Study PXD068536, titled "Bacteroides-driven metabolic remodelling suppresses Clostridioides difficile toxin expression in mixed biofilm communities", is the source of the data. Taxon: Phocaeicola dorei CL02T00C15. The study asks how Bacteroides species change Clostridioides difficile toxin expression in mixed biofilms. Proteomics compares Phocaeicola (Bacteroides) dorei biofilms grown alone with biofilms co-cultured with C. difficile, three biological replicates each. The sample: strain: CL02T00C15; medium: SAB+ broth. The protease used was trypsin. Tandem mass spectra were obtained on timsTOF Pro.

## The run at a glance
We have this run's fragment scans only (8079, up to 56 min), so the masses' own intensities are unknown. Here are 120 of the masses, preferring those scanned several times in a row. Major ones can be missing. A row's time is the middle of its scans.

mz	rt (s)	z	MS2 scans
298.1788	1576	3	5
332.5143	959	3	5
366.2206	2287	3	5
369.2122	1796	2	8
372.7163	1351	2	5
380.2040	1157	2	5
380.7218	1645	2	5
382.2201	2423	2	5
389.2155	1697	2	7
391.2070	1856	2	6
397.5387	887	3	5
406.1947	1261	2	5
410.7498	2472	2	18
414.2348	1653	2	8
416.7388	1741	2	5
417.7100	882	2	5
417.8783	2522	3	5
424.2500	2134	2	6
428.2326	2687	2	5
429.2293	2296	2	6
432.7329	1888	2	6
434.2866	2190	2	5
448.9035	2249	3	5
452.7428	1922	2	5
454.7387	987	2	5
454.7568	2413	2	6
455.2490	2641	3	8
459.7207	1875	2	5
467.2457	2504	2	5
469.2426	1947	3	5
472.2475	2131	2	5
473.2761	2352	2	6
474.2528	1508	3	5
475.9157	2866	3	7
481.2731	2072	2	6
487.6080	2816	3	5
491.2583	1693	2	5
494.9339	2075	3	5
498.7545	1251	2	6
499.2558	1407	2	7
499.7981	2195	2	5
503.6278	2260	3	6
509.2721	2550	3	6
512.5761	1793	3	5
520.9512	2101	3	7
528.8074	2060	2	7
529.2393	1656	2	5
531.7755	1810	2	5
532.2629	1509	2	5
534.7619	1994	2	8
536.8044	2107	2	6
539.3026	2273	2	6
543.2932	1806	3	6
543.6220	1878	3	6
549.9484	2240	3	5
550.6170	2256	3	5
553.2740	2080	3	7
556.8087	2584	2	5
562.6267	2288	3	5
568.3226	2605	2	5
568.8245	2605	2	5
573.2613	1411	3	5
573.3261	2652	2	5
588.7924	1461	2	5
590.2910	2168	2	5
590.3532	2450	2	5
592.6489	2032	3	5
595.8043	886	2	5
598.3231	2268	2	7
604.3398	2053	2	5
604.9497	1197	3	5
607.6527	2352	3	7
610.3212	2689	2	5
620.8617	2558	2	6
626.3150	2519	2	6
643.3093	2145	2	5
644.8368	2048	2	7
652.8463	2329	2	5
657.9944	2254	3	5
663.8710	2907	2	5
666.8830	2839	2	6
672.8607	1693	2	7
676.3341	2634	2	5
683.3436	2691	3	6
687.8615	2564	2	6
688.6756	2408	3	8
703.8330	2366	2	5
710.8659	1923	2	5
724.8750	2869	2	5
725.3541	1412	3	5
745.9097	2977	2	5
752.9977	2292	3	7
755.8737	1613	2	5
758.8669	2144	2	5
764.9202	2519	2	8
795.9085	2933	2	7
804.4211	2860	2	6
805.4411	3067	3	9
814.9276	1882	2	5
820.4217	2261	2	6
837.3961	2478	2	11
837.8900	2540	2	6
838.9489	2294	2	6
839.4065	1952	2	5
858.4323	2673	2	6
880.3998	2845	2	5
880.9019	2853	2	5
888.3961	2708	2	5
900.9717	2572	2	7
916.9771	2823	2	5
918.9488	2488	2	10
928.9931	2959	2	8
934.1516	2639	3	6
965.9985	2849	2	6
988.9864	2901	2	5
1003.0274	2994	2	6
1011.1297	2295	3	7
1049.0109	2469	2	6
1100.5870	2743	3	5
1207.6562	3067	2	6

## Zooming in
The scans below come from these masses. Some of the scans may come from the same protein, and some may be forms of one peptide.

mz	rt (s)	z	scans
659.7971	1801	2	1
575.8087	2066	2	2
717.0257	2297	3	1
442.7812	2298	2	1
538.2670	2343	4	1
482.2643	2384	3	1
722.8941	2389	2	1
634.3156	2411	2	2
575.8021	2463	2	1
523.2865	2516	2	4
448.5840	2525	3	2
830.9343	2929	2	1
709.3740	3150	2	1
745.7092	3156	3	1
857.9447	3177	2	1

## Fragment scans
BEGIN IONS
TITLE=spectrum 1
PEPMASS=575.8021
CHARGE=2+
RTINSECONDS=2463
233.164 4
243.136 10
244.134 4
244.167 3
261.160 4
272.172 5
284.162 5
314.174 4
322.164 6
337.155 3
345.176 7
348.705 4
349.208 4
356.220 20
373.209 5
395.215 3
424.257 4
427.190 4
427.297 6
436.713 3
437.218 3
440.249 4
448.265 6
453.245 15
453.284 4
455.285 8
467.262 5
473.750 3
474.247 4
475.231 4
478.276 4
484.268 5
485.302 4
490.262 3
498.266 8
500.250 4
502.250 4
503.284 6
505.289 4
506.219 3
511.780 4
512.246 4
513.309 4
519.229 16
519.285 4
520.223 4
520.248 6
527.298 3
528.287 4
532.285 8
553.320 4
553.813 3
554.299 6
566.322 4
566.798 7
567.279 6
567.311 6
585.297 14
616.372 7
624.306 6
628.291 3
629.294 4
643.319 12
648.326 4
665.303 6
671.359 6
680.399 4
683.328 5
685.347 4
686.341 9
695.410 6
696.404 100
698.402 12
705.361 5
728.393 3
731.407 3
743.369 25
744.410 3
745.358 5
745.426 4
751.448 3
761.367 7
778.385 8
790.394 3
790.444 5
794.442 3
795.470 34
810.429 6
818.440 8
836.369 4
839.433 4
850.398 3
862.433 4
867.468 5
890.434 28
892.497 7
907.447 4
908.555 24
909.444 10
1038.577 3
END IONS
Proposed peptides:
1) LFFGTSPEPR - near certain, 99%
Peaks accounted for: {"272.172": "y2", "498.266": "y4", "585.297": "y5", "686.341": "y6", "743.369": "y7", "890.434": "y8", "261.160": "b2", "436.713": "y8-H2O^2", "233.164": "a2", "566.798": "parent-H2O^2", "567.279": "parent-NH3^2", "437.218": "y8-H2O^2 13C"}

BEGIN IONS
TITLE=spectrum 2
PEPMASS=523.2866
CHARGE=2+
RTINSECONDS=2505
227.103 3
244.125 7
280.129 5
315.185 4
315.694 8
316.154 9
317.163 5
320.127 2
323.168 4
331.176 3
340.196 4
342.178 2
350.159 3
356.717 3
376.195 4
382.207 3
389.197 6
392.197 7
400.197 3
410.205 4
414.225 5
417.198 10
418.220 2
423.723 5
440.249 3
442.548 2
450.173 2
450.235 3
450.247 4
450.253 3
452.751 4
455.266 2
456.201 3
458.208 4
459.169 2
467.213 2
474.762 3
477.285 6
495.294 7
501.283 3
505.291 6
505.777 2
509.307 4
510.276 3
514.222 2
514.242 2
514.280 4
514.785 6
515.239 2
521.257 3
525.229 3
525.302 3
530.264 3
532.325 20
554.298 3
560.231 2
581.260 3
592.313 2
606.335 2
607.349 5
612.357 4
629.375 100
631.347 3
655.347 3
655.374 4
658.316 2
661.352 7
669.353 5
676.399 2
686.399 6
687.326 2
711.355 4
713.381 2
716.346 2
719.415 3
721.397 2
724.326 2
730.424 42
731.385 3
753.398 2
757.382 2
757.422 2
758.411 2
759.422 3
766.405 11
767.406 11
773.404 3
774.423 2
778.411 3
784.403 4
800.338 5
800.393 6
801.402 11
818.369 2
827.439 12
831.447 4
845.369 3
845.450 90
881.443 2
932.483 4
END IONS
Proposed peptides:
1) SIDTPPFIR - near certain, 98%
Peaks accounted for: {"532.325": "y4", "629.375": "y5", "730.424": "y6", "845.450": "y7", "316.154": "b3", "417.198": "b4", "827.439": "y7-H2O", "414.225": "y7-H2O^2", "514.280": "parent-H2O^2", "455.266": "int. PPFI"}

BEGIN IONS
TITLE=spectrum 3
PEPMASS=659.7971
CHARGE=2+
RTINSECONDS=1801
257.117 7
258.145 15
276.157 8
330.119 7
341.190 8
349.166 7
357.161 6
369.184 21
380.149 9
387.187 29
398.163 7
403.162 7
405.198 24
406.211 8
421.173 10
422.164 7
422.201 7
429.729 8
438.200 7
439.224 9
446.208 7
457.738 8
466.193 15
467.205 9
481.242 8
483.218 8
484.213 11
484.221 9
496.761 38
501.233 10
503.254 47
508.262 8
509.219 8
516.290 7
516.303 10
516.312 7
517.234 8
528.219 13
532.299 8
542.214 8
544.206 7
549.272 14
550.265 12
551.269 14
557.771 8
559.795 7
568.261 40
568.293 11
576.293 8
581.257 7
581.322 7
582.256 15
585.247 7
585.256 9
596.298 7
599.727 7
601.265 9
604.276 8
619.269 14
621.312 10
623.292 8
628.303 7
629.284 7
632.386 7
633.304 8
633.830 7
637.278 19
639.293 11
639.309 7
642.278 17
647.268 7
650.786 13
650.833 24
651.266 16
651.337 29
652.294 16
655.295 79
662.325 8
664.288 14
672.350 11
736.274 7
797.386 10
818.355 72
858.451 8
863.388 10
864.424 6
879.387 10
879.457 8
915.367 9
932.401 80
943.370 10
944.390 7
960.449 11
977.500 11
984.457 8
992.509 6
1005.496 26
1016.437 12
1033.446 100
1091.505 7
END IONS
Proposed peptides:
1) DGITNYSYEEK - near certain, 99%
Peaks accounted for: {"276.157": "y2", "405.198": "y3", "568.261": "y4", "655.295": "y5", "818.355": "y6", "932.401": "y7", "1033.446": "y8", "387.187": "b4", "501.233": "b5", "664.288": "b6", "637.278": "y5-H2O", "915.367": "y7-NH3", "483.218": "b5-H2O", "647.268": "b6-NH3", "258.145": "a3", "650.786": "parent-H2O^2", "466.193": "int. TNYS"}

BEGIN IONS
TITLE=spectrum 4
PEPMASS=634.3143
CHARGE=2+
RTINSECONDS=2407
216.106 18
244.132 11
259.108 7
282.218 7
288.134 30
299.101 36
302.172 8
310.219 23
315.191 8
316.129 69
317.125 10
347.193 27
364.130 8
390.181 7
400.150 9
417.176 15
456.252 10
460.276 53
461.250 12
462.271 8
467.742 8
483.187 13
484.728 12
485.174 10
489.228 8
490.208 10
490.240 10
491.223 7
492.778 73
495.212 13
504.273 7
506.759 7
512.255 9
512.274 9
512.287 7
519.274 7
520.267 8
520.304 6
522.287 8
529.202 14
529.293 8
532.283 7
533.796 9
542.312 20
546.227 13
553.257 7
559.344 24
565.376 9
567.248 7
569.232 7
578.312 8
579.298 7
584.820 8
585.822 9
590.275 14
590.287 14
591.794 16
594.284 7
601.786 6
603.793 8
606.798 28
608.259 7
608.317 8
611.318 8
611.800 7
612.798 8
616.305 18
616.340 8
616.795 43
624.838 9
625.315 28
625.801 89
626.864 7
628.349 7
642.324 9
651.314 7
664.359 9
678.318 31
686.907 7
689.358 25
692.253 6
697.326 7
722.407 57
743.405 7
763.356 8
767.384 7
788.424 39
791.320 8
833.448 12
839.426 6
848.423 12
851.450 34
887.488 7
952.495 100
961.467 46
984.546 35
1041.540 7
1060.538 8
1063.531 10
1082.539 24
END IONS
Proposed peptides:
1) WETEYVLAEK - near certain, 99%
Peaks accounted for: {"347.193": "y3", "460.276": "y4", "559.344": "y5", "722.407": "y6", "851.450": "y7", "952.495": "y8", "316.129": "b2", "417.176": "b3", "542.312": "y5-NH3", "833.448": "y7-H2O", "467.742": "y8-H2O^2", "1063.531": "y9-H2O", "288.134": "a2", "625.315": "parent-H2O^2", "625.801": "parent-NH3^2"}

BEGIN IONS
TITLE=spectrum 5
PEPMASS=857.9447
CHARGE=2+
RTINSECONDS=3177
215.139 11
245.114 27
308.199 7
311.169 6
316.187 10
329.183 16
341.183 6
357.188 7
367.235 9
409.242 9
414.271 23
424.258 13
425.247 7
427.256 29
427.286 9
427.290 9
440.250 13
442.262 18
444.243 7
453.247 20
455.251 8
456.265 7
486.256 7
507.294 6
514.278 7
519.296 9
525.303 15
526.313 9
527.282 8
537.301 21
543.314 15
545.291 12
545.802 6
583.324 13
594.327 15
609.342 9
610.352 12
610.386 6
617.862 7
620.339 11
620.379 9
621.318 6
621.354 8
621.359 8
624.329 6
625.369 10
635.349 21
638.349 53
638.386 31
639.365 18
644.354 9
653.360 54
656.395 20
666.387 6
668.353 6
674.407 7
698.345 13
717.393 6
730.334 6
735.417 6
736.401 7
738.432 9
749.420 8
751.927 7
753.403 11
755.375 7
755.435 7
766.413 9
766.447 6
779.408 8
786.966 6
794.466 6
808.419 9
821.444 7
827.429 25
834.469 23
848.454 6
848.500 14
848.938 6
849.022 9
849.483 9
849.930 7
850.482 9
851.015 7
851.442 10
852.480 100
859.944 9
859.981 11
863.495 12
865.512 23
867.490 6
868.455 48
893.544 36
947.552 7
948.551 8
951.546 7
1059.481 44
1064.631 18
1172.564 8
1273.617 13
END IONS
Proposed peptides:
1) GTIGITLPMTFDSSFK - very likely, 90%
Peaks accounted for: {"730.334": "y6", "1059.481": "y9", "1172.564": "y10", "1273.617": "y11", "329.183": "b4", "442.262": "b5", "543.314": "b6", "656.395": "b7", "311.169": "b4-H2O", "424.258": "b5-H2O", "525.303": "b6-H2O", "638.386": "b7-H2O", "414.271": "a5", "848.938": "parent-H2O^2"}

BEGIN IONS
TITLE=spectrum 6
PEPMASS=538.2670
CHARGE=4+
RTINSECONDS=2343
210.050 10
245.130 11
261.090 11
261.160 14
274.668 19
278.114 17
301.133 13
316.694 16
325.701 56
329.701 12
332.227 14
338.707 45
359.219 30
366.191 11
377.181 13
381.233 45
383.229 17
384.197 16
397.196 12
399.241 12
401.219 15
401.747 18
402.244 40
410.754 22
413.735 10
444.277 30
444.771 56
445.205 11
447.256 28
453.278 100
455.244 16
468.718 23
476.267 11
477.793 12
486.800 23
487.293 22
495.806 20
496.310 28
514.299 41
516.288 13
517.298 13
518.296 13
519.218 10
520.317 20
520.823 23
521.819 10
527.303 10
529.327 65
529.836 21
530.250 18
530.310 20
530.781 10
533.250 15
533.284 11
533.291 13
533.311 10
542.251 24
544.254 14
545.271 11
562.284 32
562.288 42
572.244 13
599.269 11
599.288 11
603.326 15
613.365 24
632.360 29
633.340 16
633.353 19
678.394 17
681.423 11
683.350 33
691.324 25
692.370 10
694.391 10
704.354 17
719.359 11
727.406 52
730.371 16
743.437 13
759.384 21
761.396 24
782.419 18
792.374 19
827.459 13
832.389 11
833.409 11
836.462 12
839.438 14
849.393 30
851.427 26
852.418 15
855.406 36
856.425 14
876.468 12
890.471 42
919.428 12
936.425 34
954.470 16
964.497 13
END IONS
Proposed peptides:
1) DGVYHPSVVIFSGTEDN(deam)GKK - very likely, 95%
Peaks accounted for: {"332.227": "y3", "447.256": "y4", "562.284": "y5", "691.324": "y6", "792.374": "y7", "849.393": "y8", "936.425": "y9", "468.718": "y9^2", "542.251": "y10^2", "572.244": "b5", "855.406": "b8", "954.470": "b9", "730.371": "b14^2", "533.250": "y10-H2O^2", "544.254": "a5"}

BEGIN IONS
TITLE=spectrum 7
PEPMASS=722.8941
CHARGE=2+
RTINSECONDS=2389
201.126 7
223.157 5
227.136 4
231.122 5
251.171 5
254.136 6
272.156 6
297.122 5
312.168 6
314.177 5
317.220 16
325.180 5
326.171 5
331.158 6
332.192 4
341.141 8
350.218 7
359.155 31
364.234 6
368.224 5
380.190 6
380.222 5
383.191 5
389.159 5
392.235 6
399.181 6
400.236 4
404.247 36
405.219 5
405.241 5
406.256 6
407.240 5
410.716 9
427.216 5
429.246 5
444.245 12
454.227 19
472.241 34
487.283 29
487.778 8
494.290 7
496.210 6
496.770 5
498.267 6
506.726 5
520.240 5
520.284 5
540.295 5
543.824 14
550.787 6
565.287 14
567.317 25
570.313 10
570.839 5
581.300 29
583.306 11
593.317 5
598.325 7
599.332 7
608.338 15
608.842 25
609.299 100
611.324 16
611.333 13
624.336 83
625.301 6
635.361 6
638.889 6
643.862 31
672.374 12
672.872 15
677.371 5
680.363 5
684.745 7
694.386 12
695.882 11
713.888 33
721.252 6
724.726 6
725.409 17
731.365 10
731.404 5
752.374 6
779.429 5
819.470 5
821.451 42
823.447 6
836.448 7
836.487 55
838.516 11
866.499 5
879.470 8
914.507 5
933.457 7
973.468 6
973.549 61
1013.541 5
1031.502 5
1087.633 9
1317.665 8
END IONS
Proposed peptides:
1) TGAELHIVGYSLGK - near certain, 99%
Peaks accounted for: {"317.220": "y3", "404.247": "y4", "567.317": "y5", "624.336": "y6", "836.487": "y8", "973.549": "y9", "487.283": "y9^2", "543.824": "y10^2", "608.338": "y11^2", "643.862": "y12^2", "672.374": "y13^2", "359.155": "b4", "472.241": "b5", "609.299": "b6", "821.451": "b8", "819.470": "y8-NH3", "599.332": "y11-H2O^2", "341.141": "b4-H2O", "454.227": "b5-H2O", "444.245": "a5", "713.888": "parent-H2O^2", "201.126": "int. SL", "350.218": "int. HIV", "364.234": "int. LHI", "380.190": "int. ELH", "407.240": "int. HIVG", "672.872": "y13^2 13C"}

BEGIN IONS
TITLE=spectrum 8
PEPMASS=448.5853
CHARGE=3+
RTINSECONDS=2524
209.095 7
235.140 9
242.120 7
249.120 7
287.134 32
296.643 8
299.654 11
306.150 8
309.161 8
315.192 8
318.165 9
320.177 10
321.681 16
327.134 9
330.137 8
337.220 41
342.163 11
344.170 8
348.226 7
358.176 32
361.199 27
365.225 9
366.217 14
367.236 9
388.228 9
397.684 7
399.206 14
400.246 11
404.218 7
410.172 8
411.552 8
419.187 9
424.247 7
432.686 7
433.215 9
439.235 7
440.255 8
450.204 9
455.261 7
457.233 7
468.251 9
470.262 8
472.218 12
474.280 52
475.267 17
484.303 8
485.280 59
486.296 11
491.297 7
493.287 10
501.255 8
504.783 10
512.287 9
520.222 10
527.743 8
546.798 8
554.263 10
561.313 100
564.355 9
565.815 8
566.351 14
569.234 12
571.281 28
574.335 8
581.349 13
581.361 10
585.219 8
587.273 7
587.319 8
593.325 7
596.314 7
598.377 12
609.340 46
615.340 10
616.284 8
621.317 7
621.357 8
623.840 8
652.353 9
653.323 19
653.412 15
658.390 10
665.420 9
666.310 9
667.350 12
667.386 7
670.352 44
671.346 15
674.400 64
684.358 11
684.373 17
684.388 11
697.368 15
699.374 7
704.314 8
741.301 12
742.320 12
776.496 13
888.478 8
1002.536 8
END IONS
Proposed peptides:
1) VNKNDVLSIWR - near certain, 99%
Peaks accounted for: {"361.199": "y2", "474.280": "y3", "561.313": "y4", "674.400": "y5", "888.478": "y7", "1002.536": "y8", "565.815": "y9^2", "571.281": "b5", "670.352": "b6", "344.170": "y2-NH3", "439.235": "b4-NH3", "554.263": "b5-NH3", "653.323": "b6-NH3"}

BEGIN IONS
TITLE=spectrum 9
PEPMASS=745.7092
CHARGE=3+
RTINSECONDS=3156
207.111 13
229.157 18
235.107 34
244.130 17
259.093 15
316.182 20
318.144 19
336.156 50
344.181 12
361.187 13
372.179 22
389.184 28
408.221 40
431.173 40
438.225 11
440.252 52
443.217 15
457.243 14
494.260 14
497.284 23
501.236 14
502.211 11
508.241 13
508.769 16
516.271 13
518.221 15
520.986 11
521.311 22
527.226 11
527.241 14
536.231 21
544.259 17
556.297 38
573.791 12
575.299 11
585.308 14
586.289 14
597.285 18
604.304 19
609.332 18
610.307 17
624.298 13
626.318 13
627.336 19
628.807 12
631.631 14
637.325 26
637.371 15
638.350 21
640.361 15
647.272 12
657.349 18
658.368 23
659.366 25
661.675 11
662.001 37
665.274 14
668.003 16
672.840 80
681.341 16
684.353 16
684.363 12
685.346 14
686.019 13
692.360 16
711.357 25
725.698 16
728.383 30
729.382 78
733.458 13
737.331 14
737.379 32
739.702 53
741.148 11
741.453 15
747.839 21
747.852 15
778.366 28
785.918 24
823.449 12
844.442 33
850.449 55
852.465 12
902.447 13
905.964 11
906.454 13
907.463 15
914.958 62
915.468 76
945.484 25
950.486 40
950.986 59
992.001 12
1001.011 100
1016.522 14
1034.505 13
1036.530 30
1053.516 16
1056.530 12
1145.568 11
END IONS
Proposed peptides:
1) YATAEELLAQEATWHIFNK - near certain, 99%
Peaks accounted for: {"408.221": "y3", "521.311": "y4", "658.368": "y5", "844.442": "y6", "945.484": "y7", "1016.522": "y8", "508.769": "y8^2", "1145.568": "y9", "637.325": "y10^2", "672.840": "y11^2", "729.382": "y12^2", "785.918": "y13^2", "850.449": "y14^2", "914.958": "y15^2", "950.486": "y16^2", "1001.011": "y17^2", "1036.530": "y18^2", "235.107": "b2", "336.156": "b3", "536.231": "b5", "665.274": "b6", "778.366": "b7", "244.130": "y2-NH3", "628.807": "y10-NH3^2", "905.964": "y15-H2O^2", "906.454": "y15-NH3^2", "992.001": "y17-H2O^2", "318.144": "b3-H2O", "389.184": "b4-H2O", "518.221": "b5-H2O", "647.272": "b6-H2O", "207.111": "a2", "508.241": "a5", "739.702": "parent-H2O^3", "259.093": "int. EE", "372.179": "int. EEL", "443.217": "int. AEEL", "915.468": "y15^2 13C", "950.986": "y16^2 13C"}

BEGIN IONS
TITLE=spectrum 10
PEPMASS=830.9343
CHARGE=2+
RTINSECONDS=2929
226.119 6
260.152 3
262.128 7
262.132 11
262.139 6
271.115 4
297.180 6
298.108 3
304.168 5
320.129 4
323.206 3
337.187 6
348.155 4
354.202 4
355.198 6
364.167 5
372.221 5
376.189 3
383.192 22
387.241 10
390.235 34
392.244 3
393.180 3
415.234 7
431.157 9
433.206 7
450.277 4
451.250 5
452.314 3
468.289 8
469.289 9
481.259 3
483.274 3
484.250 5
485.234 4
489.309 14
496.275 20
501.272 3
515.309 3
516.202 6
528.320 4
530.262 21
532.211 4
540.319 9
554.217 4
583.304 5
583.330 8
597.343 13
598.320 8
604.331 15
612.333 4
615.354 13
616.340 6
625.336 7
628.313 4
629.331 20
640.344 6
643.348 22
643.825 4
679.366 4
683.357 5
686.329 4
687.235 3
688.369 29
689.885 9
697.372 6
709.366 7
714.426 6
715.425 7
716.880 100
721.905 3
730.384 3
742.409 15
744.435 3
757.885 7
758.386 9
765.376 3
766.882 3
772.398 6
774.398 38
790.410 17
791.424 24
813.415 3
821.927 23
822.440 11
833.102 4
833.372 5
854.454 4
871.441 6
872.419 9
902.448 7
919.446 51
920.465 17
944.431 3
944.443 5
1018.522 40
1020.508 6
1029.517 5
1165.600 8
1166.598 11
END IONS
Proposed peptides:
1) LDGPLFVEWDVKDK - near certain, 99%
Peaks accounted for: {"262.139": "y2", "390.235": "y3", "489.309": "y4", "604.331": "y5", "790.410": "y6", "919.446": "y7", "1018.522": "y8", "1165.600": "y9", "583.304": "y9^2", "688.369": "y11^2", "716.880": "y12^2", "774.398": "y13^2", "383.192": "b4", "496.275": "b5", "643.348": "b6", "742.409": "b7", "871.441": "b8", "757.885": "b13^2", "372.221": "y3-H2O", "772.398": "y6-H2O", "679.366": "y11-H2O^2", "765.376": "y13-H2O^2", "625.336": "b6-H2O", "355.198": "a4", "615.354": "a6", "821.927": "parent-H2O^2", "376.189": "int. FVE", "415.234": "int. GPLF", "431.157": "int. EWD", "758.386": "b13^2 13C", "1166.598": "y9 13C"}

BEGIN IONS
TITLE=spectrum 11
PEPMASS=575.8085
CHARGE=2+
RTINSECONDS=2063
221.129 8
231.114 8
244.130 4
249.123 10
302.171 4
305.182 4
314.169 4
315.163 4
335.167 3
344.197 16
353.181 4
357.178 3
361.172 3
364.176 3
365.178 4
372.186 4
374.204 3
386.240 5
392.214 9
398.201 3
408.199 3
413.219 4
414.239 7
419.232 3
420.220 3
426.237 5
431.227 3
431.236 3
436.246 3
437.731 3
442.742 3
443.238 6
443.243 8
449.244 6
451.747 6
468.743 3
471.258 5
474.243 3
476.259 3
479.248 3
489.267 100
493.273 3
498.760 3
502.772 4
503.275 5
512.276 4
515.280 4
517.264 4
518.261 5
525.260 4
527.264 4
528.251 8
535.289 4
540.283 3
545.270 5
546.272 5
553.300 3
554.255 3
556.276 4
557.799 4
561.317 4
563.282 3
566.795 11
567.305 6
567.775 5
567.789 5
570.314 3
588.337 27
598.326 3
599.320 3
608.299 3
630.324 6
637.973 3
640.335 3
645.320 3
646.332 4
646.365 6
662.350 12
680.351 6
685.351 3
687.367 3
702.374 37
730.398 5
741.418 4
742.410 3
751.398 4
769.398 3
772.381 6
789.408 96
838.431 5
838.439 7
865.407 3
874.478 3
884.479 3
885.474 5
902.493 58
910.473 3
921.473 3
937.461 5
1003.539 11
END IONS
Proposed peptides:
1) FTLSNVPSSAK - near certain, 99%
Peaks accounted for: {"305.182": "y3", "392.214": "y4", "489.267": "y5", "588.337": "y6", "702.374": "y7", "789.408": "y8", "902.493": "y9", "451.747": "y9^2", "1003.539": "y10", "249.123": "b2", "449.244": "b4", "563.282": "b5", "662.350": "b6", "374.204": "y4-H2O", "471.258": "y5-H2O", "685.351": "y7-NH3", "772.381": "y8-NH3", "884.479": "y9-H2O", "885.474": "y9-NH3", "442.742": "y9-H2O^2", "443.238": "y9-NH3^2", "493.273": "y10-H2O^2", "231.114": "b2-H2O", "344.197": "b3-H2O", "431.227": "b4-H2O", "545.270": "b5-H2O", "645.320": "b6-NH3", "221.129": "a2", "535.289": "a5", "302.171": "int. TLS", "398.201": "int. SNVP"}

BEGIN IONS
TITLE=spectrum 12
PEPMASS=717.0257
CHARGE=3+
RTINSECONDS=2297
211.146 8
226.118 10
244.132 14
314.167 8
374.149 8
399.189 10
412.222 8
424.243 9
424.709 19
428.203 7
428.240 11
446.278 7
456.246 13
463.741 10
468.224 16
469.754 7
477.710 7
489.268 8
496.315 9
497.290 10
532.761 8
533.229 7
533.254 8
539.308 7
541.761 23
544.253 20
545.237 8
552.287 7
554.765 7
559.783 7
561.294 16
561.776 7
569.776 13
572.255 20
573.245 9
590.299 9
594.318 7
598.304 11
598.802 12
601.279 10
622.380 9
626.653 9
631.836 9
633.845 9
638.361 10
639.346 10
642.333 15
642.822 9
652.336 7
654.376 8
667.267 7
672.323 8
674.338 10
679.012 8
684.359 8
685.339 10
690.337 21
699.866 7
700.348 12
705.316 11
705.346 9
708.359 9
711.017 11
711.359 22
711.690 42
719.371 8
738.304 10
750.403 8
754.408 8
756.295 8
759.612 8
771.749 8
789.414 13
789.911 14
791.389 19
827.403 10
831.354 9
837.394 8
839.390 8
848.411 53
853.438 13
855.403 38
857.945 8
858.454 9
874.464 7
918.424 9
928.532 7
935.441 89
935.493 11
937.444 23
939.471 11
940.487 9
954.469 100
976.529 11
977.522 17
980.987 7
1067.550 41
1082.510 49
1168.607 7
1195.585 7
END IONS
Compared with scan 6, this peptide measures about 0.98 Da lighter. The peaks in common include scan 6's b5, b8 and b9. Shifted by that mass: that scan's y4 to 446.278, y5 to 561.294, y6 to 690.337, y7 to 791.389, y8 to 848.411.
Proposed peptides:
1) DGVYHPSVVIFSGTEDNGKK - near certain, 99%
Peaks accounted for: {"446.278": "y4", "561.294": "y5", "690.337": "y6", "791.389": "y7", "848.411": "y8", "424.709": "y8^2", "935.441": "y9", "468.224": "y9^2", "1082.510": "y10", "541.761": "y10^2", "1195.585": "y11", "598.304": "y11^2", "789.414": "y15^2", "857.945": "y16^2", "939.471": "y17^2", "626.653": "y17^3", "572.255": "b5", "855.403": "b8", "428.203": "b8^2", "954.469": "b9", "1067.550": "b10", "672.323": "y6-H2O", "918.424": "y9-NH3", "532.761": "y10-H2O^2", "533.254": "y10-NH3^2", "837.394": "b8-H2O", "598.802": "b11-H2O^2", "642.333": "b12-H2O^2", "244.132": "a3", "544.253": "a5", "827.403": "a8", "711.017": "parent-H2O^3", "711.359": "parent-NH3^3", "496.315": "int. PSVVI", "711.690": "parent-NH3^3 13C", "789.911": "y15^2 13C", "858.454": "y16^2 13C"}

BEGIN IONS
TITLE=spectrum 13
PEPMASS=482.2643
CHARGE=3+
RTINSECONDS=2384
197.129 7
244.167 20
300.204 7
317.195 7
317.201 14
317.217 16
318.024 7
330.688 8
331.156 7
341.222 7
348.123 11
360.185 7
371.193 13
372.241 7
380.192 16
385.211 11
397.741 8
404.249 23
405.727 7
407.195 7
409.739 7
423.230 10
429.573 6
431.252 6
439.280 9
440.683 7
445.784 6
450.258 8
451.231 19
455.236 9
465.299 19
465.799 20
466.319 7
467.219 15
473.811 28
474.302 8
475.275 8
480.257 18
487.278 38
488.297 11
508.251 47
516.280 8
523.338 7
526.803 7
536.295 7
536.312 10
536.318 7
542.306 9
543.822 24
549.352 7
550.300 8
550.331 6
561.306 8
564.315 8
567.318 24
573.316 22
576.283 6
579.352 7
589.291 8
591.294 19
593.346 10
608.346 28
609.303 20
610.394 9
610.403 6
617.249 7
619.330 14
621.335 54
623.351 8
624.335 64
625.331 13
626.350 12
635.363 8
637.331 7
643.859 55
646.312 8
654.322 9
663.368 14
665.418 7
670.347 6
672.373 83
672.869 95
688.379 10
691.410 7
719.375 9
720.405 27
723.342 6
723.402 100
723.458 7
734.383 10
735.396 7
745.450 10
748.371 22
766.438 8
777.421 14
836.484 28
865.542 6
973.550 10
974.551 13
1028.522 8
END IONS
The same neutral mass as scan 7, at another charge and at about the same time. The peaks in common include that scan's y6, y8, y9, y9^2, y10^2, y11^2, y12^2 and y13^2.
Proposed peptides:
1) TGAELHIVGYSLGK - near certain, 99%
Peaks accounted for: {"317.217": "y3", "404.249": "y4", "567.318": "y5", "624.335": "y6", "723.402": "y7", "836.484": "y8", "973.550": "y9", "487.278": "y9^2", "543.822": "y10^2", "608.346": "y11^2", "643.859": "y12^2", "429.573": "y12^3", "672.373": "y13^2", "609.303": "b6", "621.335": "b12^2", "409.739": "y8-H2O^2", "663.368": "y13-H2O^2", "591.294": "b6-H2O", "371.193": "int. GAEL", "380.192": "int. ELH", "407.195": "int. VGYS", "451.231": "int. AELH", "672.869": "y13^2 13C"}

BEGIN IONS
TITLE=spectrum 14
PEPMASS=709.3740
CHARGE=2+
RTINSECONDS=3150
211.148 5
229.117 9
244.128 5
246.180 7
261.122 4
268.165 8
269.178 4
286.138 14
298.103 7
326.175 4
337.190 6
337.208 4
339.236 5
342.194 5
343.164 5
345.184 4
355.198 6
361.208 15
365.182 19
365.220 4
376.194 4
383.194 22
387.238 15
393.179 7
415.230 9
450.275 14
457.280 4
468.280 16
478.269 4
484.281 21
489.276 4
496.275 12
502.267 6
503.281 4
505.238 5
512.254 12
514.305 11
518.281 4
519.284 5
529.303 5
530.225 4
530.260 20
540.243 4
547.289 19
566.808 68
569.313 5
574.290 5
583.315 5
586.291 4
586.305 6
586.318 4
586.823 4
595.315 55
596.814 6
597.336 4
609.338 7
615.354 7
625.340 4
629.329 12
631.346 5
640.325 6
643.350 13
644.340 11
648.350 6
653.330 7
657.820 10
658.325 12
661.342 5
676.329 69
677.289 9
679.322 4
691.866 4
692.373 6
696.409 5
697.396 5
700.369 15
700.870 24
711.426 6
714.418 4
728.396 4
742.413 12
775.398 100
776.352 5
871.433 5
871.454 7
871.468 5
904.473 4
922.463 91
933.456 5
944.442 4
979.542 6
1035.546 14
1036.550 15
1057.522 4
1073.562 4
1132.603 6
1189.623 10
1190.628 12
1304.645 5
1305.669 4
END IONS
Relative to scan 10, this peptide measures about 243.12 Da lighter. Shared peaks include that scan's b4, b5, b6, b7 and b8. Moved by the same mass: that scan's y4 to 246.180 (y2 here), y5 to 361.208 (y3 here), y6 to 547.289 (y4 here), y7 to 676.329 (y5 here), y8 to 775.398 (y6 here).
Proposed peptides:
1) LDGPLFVEWDVK - near certain, 99%
Peaks accounted for: {"246.180": "y2", "361.208": "y3", "547.289": "y4", "676.329": "y5", "775.398": "y6", "922.463": "y7", "1035.546": "y8", "518.281": "y8^2", "1132.603": "y9", "566.808": "y9^2", "1189.623": "y10", "595.315": "y10^2", "1304.645": "y11", "229.117": "b2", "286.138": "b3", "383.194": "b4", "496.275": "b5", "643.350": "b6", "742.413": "b7", "871.454": "b8", "1057.522": "b9", "530.260": "y4-NH3", "658.325": "y5-H2O", "586.305": "y10-H2O^2", "365.182": "b4-H2O", "478.269": "b5-H2O", "625.340": "b6-H2O", "355.198": "a4", "468.280": "a5", "615.354": "a6", "714.418": "a7", "700.369": "parent-H2O^2", "268.165": "int. GPL", "415.230": "int. GPLF", "457.280": "int. PLFV", "530.225": "int. VEWD", "586.318": "int. PLFVE", "700.870": "parent-H2O^2 13C", "1036.550": "y8 13C", "1190.628": "y10 13C"}

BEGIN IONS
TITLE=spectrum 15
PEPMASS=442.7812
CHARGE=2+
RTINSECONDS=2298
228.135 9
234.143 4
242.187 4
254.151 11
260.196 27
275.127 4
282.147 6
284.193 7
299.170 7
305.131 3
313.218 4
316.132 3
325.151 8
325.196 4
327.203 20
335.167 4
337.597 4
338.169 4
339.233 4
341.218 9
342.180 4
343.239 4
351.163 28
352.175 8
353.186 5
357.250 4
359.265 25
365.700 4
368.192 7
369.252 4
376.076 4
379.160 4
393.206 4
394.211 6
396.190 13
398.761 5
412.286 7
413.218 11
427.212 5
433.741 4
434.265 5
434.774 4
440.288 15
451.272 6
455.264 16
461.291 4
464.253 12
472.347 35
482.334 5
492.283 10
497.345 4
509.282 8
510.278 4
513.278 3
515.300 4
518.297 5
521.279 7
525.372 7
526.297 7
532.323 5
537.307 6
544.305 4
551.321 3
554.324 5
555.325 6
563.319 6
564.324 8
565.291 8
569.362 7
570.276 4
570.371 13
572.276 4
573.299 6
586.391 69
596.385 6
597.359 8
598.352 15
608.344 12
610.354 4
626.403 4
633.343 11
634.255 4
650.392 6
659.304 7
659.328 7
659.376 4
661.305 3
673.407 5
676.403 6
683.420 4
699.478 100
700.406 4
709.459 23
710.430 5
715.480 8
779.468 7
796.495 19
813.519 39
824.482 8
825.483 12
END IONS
Proposed peptides:
1) ANLNIVLK - near certain, 99%
Peaks accounted for: {"260.196": "y2", "359.265": "y3", "472.347": "y4", "586.391": "y5", "699.478": "y6", "813.519": "y7", "299.170": "b3", "413.218": "b4", "526.297": "b5", "242.187": "y2-H2O", "569.362": "y5-NH3", "796.495": "y7-NH3", "282.147": "b3-NH3", "396.190": "b4-NH3", "608.344": "b6-NH3", "434.265": "parent-NH3^2", "228.135": "int. NL", "327.203": "int. NIV", "341.218": "int. LNI", "440.288": "int. LNIV"}

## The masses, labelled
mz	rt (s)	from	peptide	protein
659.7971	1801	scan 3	DGITNYSYEEK	Lipoprotein (A0AAX2R576)
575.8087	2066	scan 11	FTLSNVPSSAK	TonB-dependent receptor (A0AAE4S272)
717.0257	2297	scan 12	DGVYHPSVVIFSGTEDNGKK	Lipoprotein (A0AAX2R576)
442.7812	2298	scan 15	ANLNIVLK	TonB-dependent receptor (A0AAE4S272)
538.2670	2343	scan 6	DGVYHPSVVIFSGTEDN(deam)GKK	Lipoprotein (A0AAX2R576)
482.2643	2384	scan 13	TGAELHIVGYSLGK	Lipoprotein (A0AAX2R576)
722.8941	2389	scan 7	TGAELHIVGYSLGK	Lipoprotein (A0AAX2R576)
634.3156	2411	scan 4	WETEYVLAEK	Lipoprotein (A0AAX2R576)
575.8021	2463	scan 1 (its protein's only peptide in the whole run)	LFFGTSPEPR	Peptidase S9 (A0AA37NWV2) (rests on one peptide)
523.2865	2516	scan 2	SIDTPPFIR	Lipoprotein (A0AAX2R576)
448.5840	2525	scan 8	VNKNDVLSIWR	Lipoprotein (A0AAX2R576)
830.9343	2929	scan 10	LDGPLFVEWDVKDK	Lipoprotein (A0AAX2R576)
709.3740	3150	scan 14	LDGPLFVEWDVK	Lipoprotein (A0AAX2R576)
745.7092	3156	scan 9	YATAEELLAQEATWHIFNK	Lipoprotein (A0AAX2R576)
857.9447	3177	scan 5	GTIGITLPMTFDSSFK	Lipoprotein (A0AAX2R576)

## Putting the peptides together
- Scans 2, 3, 4, 5, 6, 7, 8, 9, 10, 12, 13 and 14: 10 peptides of Lipoprotein (E1J06_13170, A0AAX2R576). These scans cover residues 91-110, 162-211, 252-265, 309-324 and 418-441 of its 455 residues.
- Scans 11 and 15: 2 peptides of TonB-dependent receptor (RVH45_12800, A0AAE4S272). These scans cover residues 61-71 and 89-96 of its 1062 residues.